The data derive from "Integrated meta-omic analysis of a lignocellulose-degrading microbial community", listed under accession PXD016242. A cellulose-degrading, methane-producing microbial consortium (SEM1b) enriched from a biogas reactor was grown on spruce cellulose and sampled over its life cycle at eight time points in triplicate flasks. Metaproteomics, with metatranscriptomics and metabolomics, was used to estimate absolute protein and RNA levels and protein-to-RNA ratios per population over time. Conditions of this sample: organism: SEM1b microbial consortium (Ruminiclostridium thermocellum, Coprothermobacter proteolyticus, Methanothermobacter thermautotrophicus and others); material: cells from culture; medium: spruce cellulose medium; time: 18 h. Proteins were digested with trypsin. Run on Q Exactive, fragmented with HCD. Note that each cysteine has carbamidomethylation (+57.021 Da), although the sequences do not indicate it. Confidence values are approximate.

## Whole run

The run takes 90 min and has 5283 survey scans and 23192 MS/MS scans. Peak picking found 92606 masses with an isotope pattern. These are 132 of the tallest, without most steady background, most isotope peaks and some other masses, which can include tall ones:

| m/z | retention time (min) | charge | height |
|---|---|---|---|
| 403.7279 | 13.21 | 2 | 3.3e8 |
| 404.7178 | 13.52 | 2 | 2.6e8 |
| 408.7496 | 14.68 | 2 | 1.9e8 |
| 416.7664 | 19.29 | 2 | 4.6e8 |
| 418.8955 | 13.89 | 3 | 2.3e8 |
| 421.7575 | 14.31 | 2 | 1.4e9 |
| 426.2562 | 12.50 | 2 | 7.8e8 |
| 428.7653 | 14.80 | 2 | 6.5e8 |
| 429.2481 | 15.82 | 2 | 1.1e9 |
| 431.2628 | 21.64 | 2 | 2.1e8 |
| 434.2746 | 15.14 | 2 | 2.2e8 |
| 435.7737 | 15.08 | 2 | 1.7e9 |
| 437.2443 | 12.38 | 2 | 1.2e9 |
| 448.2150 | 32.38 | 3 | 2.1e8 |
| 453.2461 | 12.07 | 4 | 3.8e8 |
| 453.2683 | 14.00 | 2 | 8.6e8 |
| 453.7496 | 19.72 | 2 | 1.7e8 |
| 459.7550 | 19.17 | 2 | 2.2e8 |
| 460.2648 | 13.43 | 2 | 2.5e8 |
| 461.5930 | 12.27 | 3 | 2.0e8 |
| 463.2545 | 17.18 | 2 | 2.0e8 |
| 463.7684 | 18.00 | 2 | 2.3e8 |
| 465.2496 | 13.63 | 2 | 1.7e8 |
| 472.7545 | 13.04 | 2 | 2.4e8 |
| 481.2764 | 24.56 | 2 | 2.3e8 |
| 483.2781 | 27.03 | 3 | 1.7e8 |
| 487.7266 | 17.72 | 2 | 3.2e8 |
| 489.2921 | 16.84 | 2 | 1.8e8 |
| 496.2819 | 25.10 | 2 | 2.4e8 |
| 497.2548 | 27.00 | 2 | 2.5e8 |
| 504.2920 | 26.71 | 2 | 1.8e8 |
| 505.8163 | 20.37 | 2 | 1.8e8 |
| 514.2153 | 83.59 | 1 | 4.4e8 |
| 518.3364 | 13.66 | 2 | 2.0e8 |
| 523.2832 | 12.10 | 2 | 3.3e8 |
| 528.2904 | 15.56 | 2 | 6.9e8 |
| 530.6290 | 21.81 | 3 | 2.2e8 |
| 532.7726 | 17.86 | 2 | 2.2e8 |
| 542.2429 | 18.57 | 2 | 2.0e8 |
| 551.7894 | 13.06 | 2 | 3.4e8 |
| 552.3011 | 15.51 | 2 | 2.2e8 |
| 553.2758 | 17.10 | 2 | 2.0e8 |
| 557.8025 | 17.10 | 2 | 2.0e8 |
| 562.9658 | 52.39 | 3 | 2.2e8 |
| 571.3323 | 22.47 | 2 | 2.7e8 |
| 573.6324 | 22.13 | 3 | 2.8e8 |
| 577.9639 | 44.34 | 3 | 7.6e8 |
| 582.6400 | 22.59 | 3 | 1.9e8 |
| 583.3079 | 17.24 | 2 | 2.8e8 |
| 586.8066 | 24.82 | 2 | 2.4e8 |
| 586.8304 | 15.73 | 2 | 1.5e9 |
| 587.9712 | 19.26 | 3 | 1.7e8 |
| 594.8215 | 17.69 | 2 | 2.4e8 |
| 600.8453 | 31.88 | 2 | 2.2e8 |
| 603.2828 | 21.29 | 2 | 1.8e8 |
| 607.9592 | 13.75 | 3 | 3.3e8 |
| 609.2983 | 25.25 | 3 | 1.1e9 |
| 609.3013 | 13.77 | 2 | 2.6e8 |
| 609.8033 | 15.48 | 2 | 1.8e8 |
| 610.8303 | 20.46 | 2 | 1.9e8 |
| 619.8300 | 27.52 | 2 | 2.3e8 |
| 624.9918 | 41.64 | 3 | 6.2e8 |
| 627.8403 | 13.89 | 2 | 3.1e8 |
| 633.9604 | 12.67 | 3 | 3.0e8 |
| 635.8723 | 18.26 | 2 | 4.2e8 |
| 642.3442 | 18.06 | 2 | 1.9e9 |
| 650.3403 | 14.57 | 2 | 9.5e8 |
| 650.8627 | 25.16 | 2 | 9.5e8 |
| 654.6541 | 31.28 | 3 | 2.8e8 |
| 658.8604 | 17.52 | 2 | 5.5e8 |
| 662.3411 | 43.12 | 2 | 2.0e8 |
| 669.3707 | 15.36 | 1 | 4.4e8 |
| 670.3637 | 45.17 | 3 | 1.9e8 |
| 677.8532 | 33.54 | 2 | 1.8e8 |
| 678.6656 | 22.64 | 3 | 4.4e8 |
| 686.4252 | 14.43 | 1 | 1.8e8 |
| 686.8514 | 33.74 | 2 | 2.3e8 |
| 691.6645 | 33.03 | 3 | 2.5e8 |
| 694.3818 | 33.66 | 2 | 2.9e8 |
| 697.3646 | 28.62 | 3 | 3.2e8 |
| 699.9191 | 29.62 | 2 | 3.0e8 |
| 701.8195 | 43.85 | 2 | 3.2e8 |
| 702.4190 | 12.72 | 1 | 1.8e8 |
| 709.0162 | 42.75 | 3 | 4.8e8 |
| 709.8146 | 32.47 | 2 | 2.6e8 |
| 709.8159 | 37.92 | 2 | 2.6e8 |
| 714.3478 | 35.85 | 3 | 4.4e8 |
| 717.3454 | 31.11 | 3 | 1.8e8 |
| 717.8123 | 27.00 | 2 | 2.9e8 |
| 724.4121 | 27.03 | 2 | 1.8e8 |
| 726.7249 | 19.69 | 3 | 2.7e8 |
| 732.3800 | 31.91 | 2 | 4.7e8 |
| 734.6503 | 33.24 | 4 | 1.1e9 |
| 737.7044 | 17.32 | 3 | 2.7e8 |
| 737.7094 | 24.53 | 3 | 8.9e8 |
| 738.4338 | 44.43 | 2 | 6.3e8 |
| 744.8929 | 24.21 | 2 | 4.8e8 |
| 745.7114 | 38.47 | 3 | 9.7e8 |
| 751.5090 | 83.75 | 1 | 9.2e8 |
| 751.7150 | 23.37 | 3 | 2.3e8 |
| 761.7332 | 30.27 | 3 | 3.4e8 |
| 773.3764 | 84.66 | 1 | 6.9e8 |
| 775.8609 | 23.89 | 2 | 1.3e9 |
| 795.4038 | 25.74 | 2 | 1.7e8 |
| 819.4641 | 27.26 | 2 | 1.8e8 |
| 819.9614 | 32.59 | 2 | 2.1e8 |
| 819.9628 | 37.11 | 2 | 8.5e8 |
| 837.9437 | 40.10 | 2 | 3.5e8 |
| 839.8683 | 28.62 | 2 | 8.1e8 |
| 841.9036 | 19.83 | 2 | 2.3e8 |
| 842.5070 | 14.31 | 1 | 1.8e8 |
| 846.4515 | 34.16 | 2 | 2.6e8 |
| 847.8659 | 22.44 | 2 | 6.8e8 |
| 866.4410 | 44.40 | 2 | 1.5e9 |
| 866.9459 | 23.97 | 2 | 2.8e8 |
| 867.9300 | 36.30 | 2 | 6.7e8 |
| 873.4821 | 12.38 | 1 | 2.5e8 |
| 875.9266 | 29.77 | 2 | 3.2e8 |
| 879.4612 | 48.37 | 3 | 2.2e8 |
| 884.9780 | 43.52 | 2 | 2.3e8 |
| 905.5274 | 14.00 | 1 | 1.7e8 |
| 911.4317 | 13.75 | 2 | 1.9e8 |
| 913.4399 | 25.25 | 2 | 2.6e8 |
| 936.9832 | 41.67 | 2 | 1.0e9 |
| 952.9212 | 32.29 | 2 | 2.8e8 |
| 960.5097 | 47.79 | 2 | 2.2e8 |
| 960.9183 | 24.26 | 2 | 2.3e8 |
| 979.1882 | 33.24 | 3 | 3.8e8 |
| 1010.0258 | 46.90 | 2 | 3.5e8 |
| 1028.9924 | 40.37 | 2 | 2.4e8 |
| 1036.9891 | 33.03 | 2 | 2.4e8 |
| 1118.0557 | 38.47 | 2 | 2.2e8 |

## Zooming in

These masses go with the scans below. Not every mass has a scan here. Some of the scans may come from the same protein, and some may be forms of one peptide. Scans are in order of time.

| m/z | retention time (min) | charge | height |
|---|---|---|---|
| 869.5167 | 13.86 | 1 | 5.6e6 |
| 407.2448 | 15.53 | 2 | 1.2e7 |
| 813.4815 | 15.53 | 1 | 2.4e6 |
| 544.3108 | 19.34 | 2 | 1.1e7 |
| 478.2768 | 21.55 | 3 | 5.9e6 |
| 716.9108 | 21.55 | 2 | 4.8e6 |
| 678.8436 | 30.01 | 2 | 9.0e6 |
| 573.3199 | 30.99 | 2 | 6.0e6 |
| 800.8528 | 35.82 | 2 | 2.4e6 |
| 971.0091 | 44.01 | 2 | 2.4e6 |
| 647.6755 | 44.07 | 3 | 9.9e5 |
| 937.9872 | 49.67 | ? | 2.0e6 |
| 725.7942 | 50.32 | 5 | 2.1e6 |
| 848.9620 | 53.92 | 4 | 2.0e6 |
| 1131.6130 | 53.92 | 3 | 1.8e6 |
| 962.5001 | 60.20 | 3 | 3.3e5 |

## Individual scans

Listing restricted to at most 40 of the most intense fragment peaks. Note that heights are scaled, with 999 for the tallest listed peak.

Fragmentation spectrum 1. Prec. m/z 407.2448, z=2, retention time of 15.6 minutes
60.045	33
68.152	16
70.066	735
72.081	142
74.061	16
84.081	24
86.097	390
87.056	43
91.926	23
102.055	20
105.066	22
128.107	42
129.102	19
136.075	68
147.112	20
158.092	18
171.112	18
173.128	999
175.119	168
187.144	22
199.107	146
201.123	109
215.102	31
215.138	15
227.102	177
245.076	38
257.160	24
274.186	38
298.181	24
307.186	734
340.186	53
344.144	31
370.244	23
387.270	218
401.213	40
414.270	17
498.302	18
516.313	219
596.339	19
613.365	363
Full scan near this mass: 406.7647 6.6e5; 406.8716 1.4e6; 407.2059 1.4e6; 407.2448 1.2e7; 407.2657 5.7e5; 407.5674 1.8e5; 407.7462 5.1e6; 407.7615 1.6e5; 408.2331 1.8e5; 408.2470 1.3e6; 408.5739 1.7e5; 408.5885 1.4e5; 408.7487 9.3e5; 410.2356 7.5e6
Putative peptide: SIPEIVR
Confidence: 99%
From: Tyrosine phenol-lyase (Beta-tyrosinase) (COPRO5265_1547, B5Y6C5, Coprothermobacter proteolyticus)
Peak labels:
60.045	a1
70.066	P immonium
72.081	V immonium
86.097	L/I immonium
102.055	E immonium
158.092	y1-NH3
173.128	a2
175.119	y1
199.107	int. PE-CO
201.123	b2
227.102	int. PE
257.160	y2-NH3
274.186	y2
307.186	y5 2+
340.186	int. IPE
370.244	y3-NH3
387.270	y3
498.302	y4-H2O
516.313	y4
596.339	y5-NH3
613.365	y5

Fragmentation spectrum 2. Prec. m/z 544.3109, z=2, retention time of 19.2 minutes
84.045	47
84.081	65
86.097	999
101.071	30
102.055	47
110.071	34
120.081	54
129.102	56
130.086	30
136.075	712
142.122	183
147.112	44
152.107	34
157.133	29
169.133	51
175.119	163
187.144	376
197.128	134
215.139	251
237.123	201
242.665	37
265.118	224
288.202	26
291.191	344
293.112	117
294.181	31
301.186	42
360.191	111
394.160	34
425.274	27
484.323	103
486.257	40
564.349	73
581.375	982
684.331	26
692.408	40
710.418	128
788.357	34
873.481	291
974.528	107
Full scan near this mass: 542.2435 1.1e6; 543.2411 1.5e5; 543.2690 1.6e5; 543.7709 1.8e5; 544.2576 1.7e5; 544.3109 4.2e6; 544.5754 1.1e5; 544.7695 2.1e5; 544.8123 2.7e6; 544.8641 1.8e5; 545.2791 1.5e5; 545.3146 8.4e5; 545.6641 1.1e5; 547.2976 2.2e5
Putative peptide: ITYEPPVLR
Confidence: 99%
From: Tyrosine phenol-lyase (Beta-tyrosinase) (COPRO5265_1547, B5Y6C5, Coprothermobacter proteolyticus)
Peak labels:
84.045	E-H2O immonium
86.097	L/I immonium
102.055	E immonium
136.075	Y immonium
175.119	y1
187.144	a2
197.128	b2-H2O
215.139	b2
237.123	int. TY-CO
242.665	y4 2+
265.118	int. TY
288.202	y2
291.191	y5 2+
293.112	int. YE
294.181	int. PPV
360.191	b3-H2O
394.160	int. TYE
484.323	y4
564.349	y5-NH3
581.375	y5
692.408	y6-H2O
710.418	y6
873.481	y7
974.528	y8

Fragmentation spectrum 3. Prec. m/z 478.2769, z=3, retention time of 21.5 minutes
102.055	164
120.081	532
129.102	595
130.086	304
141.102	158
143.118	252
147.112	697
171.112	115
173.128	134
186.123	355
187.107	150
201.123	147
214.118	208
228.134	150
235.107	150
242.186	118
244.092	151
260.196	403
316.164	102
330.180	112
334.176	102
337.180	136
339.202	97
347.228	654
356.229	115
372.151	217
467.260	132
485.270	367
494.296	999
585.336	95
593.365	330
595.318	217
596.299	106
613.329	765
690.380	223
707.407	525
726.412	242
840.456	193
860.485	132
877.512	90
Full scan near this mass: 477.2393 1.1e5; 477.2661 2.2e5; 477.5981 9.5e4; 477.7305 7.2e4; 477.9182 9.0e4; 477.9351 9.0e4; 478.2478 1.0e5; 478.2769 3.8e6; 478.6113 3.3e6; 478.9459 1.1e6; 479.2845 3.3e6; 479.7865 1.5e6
Putative peptide: KLNEAGLNVFSLK
Confidence: 99%
From: Tyrosine phenol-lyase (Beta-tyrosinase) (COPRO5265_1547, B5Y6C5, Coprothermobacter proteolyticus)
Peak labels:
102.055	E immonium
120.081	F immonium
129.102	y1-H2O
130.086	y1-NH3
143.118	int. GL-CO
147.112	y1
171.112	int. GL
173.128	int. SL-CO
186.123	int. NV-CO
201.123	int. SL
214.118	int. NV
228.134	int. LN
235.107	int. FS
242.186	b2
244.092	int. NE
260.196	y2
316.164	int. VFS-H2O
334.176	int. VFS
339.202	b3-NH3
347.228	y3
356.229	b3
372.151	int. NEAG
467.260	b4-H2O
485.270	b4
494.296	y4
585.336	a6
593.365	y5
595.318	b6-H2O
596.299	b6-NH3
613.329	b6
690.380	y6-NH3
707.407	y6
726.412	b7
840.456	b8
860.485	y8-NH3
877.512	y8

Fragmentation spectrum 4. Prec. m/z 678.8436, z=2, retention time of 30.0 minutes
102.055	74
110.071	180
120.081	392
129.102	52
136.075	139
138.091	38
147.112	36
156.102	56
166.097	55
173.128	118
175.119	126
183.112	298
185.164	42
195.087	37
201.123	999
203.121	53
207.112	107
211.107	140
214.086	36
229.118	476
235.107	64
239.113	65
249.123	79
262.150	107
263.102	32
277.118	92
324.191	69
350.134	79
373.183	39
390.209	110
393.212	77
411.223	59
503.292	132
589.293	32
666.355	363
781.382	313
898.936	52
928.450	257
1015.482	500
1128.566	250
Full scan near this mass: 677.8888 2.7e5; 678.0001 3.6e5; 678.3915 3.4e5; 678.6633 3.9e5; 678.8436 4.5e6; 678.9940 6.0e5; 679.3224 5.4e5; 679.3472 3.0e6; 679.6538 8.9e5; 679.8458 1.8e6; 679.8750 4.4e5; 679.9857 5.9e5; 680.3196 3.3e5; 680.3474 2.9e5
Putative peptide: EVLSFDYLQSR
Confidence: 99%
From: Tyrosine phenol-lyase (Beta-tyrosinase) (COPRO5265_1547, B5Y6C5, Coprothermobacter proteolyticus)
Peak labels:
102.055	a1
120.081	F immonium
136.075	Y immonium
175.119	y1
201.123	a2
207.112	int. SF-CO
211.107	b2-H2O
229.118	b2
235.107	int. SF
262.150	y2
263.102	int. FD
324.191	b3-H2O
350.134	int. SFD
373.183	y3-NH3
390.209	y3
411.223	b4-H2O
503.292	y4
666.355	y5
781.382	y6
928.450	y7
1015.482	y8
1128.566	y9

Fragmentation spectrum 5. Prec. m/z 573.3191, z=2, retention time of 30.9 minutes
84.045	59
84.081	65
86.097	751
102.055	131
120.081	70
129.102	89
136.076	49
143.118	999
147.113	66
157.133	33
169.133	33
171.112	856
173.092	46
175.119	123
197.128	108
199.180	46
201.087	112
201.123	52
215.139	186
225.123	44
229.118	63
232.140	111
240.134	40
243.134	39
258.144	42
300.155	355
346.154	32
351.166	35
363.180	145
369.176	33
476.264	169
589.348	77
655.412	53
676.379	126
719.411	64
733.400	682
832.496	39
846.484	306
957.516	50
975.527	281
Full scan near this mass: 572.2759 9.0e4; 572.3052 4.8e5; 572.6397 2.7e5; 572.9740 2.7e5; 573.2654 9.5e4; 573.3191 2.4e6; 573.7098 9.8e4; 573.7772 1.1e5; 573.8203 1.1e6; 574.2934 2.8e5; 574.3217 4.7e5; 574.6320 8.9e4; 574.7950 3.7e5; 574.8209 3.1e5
Putative peptide: AVEIGSLLMGR
Confidence: 99%
From: Tyrosine phenol-lyase (Beta-tyrosinase) (COPRO5265_1547, B5Y6C5, Coprothermobacter proteolyticus)
Peak labels:
84.045	E-H2O immonium
86.097	L/I immonium
102.055	E immonium
143.118	a2
171.112	b2
175.119	y1
201.123	int. SL
215.139	int. EI-CO
225.123	int. EI-H2O
229.118	int. VE
232.140	y2
240.134	int. IGS-H2O
243.134	int. EI
258.144	int. IGS
300.155	b3
346.154	y3-NH3
363.180	y3
476.264	y4
589.348	y5
676.379	y6
733.400	y7
846.484	y8
957.516	y9-H2O
975.527	y9

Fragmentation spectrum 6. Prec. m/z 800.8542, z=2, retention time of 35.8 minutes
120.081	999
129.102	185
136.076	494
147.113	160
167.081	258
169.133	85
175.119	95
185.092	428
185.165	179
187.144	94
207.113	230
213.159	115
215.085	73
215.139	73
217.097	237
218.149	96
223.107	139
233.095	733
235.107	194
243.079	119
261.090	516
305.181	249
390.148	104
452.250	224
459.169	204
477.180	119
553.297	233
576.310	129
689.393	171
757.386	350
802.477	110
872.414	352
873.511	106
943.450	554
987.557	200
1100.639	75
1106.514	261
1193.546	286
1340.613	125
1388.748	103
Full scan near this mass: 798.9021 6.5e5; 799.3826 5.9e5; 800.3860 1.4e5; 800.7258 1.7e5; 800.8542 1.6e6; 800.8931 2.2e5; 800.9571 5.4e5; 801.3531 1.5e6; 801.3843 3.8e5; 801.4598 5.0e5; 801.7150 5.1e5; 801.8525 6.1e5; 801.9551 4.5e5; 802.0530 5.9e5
Putative peptide: EMFSYADGFTFSAK
Confidence: 99%
From: Tyrosine phenol-lyase (Beta-tyrosinase) (COPRO5265_1547, B5Y6C5, Coprothermobacter proteolyticus)
Peak labels:
120.081	F immonium
129.102	y1-H2O
136.076	Y immonium
147.113	y1
207.113	int. FS-CO
217.097	int. FS-H2O
218.149	y2
233.095	a2
235.107	int. FS
243.079	b2-H2O
261.090	b2
305.181	y3
390.148	b3-H2O
452.250	y4
477.180	b4-H2O
553.297	y5
757.386	y7
872.414	y8
943.450	y9
1106.514	y10
1193.546	y11
1340.613	y12

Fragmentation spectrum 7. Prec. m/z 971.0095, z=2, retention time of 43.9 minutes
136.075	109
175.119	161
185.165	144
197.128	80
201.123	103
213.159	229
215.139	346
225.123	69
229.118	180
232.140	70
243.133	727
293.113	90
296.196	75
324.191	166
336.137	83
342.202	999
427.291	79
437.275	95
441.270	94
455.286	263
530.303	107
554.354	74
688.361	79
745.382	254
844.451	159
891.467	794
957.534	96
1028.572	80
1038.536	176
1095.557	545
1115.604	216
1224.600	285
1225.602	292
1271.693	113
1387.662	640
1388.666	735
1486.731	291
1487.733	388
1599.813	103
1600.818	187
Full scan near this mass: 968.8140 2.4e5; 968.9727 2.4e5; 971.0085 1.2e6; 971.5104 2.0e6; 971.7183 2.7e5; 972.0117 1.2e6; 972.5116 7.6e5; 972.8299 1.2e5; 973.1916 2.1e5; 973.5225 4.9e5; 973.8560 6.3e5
Putative peptide: ELVIVYEGFPTYGGLAGR
Confidence: 99%
From: Tyrosine phenol-lyase (Beta-tyrosinase) (COPRO5265_1547, B5Y6C5, Coprothermobacter proteolyticus)
Peak labels:
136.075	Y immonium
175.119	y1
185.165	int. LV-CO
213.159	int. LV
215.139	a2
225.123	b2-H2O
232.140	y2
243.133	b2
293.113	int. YE
324.191	b3-H2O
342.202	b3
427.291	a4
437.275	b4-H2O
455.286	b4
530.303	y6
554.354	b5
891.467	y9
1038.536	y10
1095.557	y11
1224.600	y12
1225.602	y12 M+1
1387.662	y13
1388.666	y13 M+1
1486.731	y14
1487.733	y14 M+1
1599.813	y15
1600.818	y15 M+1

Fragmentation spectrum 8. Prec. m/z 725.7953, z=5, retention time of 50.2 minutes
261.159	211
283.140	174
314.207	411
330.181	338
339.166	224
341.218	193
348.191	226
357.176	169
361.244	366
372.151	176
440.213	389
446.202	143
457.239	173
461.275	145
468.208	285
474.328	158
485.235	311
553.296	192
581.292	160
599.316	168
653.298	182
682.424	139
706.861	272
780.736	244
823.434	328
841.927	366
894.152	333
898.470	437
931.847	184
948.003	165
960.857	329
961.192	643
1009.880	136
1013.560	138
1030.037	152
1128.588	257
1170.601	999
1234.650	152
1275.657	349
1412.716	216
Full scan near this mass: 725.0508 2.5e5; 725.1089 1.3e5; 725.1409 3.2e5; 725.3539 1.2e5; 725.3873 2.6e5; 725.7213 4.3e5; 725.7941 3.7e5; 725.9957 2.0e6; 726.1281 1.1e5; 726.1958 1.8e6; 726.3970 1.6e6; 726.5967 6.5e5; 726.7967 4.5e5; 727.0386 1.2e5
Putative peptide: GAENLLFSILVKPGQYVLGNVHFDTTEAHITLK
Confidence: 99%
From: Tyrosine phenol-lyase (Beta-tyrosinase) (COPRO5265_1547, B5Y6C5, Coprothermobacter proteolyticus)
Peak labels:
261.159	int. LF
283.140	int. PGQ
314.207	int. SIL
330.181	int. LFS-H2O
339.166	int. ENL-H2O
341.218	int. NLL
348.191	int. LFS
357.176	int. ENL
361.244	y3
372.151	b4
446.202	int. PGQY
457.239	a5
461.275	int. LLFS
468.208	b5-NH3
474.328	y4
485.235	b5
581.292	b6-NH3
599.316	y16 3+
682.424	y6
706.861	y12 2+
780.736	y21 3+
823.434	y22 3+
841.927	y15 2+
894.152	y24 3+
898.470	y16 2+
931.847	y25 3+
948.003	y17 2+
960.857	y26 3+
961.192	y26 3+ M+1
1009.880	y27 3+
1013.560	y9
1128.588	y10
1170.601	y21 2+
1234.650	y22 2+
1275.657	y11
1412.716	y12

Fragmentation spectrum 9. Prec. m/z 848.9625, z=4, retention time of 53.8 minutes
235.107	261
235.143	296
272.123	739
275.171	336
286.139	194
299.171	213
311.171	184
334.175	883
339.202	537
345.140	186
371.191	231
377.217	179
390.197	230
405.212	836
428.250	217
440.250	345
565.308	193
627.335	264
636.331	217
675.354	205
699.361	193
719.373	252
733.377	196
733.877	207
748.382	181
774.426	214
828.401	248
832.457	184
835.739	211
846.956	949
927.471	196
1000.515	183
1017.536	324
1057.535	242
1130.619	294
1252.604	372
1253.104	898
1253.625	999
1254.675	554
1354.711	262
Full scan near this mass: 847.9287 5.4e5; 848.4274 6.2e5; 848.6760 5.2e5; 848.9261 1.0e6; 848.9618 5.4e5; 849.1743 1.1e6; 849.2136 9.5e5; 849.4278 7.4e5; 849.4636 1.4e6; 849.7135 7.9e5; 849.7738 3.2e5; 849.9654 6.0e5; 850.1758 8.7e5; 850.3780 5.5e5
Putative peptide: ISQVQYLGQLLSEAGIPIQTPVGGHAVFVDAGK
Confidence: 90%
From: Tyrosine phenol-lyase (Beta-tyrosinase) (COPRO5265_1547, B5Y6C5, Coprothermobacter proteolyticus)
Peak labels:
275.171	y3
286.139	int. VDA
299.171	int. LGQ
311.171	b3-H2O
334.175	y10 3+
339.202	int. PIQ
345.140	int. SEAG
371.191	int. EAGI
390.197	y4
405.212	int. QYL
428.250	b4
440.250	int. PIQT
627.335	y13 2+
636.331	y6
719.373	b6
733.377	y15-NH3 2+
733.877	y15-NH3 2+ M+1
832.457	b7
846.956	y17 2+
1000.515	y10
1017.536	b9
1057.535	y11
1130.619	b10
1354.711	y14

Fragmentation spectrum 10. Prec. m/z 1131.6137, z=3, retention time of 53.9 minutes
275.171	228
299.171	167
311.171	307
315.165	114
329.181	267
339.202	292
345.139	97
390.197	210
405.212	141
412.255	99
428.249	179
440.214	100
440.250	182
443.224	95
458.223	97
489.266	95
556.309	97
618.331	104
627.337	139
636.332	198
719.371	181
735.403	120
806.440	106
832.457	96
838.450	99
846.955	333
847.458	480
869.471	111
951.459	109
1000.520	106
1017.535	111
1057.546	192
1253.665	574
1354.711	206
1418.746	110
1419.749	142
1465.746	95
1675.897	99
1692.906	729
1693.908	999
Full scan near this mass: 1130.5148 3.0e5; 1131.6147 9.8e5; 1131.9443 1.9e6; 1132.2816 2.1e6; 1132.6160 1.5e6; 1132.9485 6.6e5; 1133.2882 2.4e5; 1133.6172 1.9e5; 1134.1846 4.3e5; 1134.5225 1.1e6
The same neutral mass as scan 9, in a different charge state and at about the same time. Shared peaks include that scan's y3, y4, y6, y10, y11, y13 2+, y14 and y17 2+.
Putative peptide: ISQVQYLGQLLSEAGIPIQTPVGGHAVFVDAGK
Confidence: 99%
From: Tyrosine phenol-lyase (Beta-tyrosinase) (COPRO5265_1547, B5Y6C5, Coprothermobacter proteolyticus)
Peak labels:
275.171	y3
299.171	int. LGQ
311.171	b3-H2O
315.165	int. SQV
329.181	b3
339.202	int. PIQ
345.139	int. SEAG
390.197	y4
405.212	int. QYL
412.255	int. LGQL
428.249	b4
440.250	int. PIQT
443.224	int. SQVQ
489.266	y5
556.309	b5
627.337	y13 2+
636.332	y6
719.371	b6
735.403	y7
806.440	y8
832.457	b7
838.450	y17-NH3 2+
846.955	y17 2+
847.458	y17 2+ M+1
1000.520	y10
1017.535	b9
1057.546	y11
1253.665	y13
1354.711	y14
1465.746	y15-NH3
1692.906	y17
1693.908	y17 M+1

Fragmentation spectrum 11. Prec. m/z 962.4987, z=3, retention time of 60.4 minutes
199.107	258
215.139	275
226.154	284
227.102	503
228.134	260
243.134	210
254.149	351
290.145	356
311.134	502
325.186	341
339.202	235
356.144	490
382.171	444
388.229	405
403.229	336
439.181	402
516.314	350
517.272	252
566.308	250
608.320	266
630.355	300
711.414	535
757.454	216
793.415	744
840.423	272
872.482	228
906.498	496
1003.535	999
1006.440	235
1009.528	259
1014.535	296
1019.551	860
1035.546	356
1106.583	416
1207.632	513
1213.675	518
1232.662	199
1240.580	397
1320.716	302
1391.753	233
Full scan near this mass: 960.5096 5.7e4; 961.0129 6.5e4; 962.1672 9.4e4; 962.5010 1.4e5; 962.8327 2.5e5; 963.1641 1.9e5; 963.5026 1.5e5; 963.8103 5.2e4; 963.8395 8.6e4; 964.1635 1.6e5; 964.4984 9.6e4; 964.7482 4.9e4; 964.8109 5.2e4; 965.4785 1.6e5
Putative peptide: M[Oxidation]LPHLPWDSFPGVALTAELYLEGGVR as its M+1 isotope
Confidence: 80%
Competing matches: MLPH[Oxidation]LPWDSFPGVALTAELYLEGGVR as its M+1 isotope [5%]
From: Tyrosine phenol-lyase (Beta-tyrosinase) (COPRO5265_1547, B5Y6C5, Coprothermobacter proteolyticus)
Peak labels for the leading candidate:
228.134	int. GVA
254.149	int. PGV
325.186	int. PGVA
388.229	y4
517.272	y5
608.320	b5
630.355	y6
793.415	y7
906.498	y8
1035.546	y9
1106.583	y10
1207.632	y11
1240.580	b10
1320.716	y12
1391.753	y13

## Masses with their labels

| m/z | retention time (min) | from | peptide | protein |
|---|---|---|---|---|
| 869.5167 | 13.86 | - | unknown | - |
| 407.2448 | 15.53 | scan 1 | SIPEIVR | Tyrosine phenol-lyase (Beta-tyrosinase) (B5Y6C5) |
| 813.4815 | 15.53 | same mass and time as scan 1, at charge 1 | SIPEIVR | Tyrosine phenol-lyase (Beta-tyrosinase) (B5Y6C5) |
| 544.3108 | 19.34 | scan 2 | ITYEPPVLR | Tyrosine phenol-lyase (Beta-tyrosinase) (B5Y6C5) |
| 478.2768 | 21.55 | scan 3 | KLNEAGLNVFSLK | Tyrosine phenol-lyase (Beta-tyrosinase) (B5Y6C5) |
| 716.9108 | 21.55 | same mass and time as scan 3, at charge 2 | KLNEAGLNVFSLK | Tyrosine phenol-lyase (Beta-tyrosinase) (B5Y6C5) |
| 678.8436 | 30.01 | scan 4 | EVLSFDYLQSR | Tyrosine phenol-lyase (Beta-tyrosinase) (B5Y6C5) |
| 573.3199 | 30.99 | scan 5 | AVEIGSLLMGR | Tyrosine phenol-lyase (Beta-tyrosinase) (B5Y6C5) |
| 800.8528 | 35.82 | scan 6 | EMFSYADGFTFSAK | Tyrosine phenol-lyase (Beta-tyrosinase) (B5Y6C5) |
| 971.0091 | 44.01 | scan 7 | ELVIVYEGFPTYGGLAGR | Tyrosine phenol-lyase (Beta-tyrosinase) (B5Y6C5) |
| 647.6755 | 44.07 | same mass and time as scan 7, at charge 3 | ELVIVYEGFPTYGGLAGR | Tyrosine phenol-lyase (Beta-tyrosinase) (B5Y6C5) |
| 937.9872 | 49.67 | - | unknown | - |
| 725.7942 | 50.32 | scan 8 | GAENLLFSILVKPGQYVLGNVHFDTTEAHITLK | Tyrosine phenol-lyase (Beta-tyrosinase) (B5Y6C5) |
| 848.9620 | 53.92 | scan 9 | ISQVQYLGQLLSEAGIPIQTPVGGHAVFVDAGK | Tyrosine phenol-lyase (Beta-tyrosinase) (B5Y6C5) |
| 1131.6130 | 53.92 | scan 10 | ISQVQYLGQLLSEAGIPIQTPVGGHAVFVDAGK | Tyrosine phenol-lyase (Beta-tyrosinase) (B5Y6C5) |
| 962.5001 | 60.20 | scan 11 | M[Oxidation]LPHLPWDSFPGVALTAELYLEGGVR as its M+1 isotope (site uncertain) | Tyrosine phenol-lyase (Beta-tyrosinase) (B5Y6C5) |

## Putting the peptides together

- Scans 1, 2, 3, 4, 5, 6, 7, 8, 9, 10 and 11: 10 peptides of Tyrosine phenol-lyase (Beta-tyrosinase) (COPRO5265_1547, B5Y6C5, Coprothermobacter proteolyticus). These scans cover residues 26-38, 100-132, 235-255, 280-297, 308-388 and 431-439 of its 448 residues.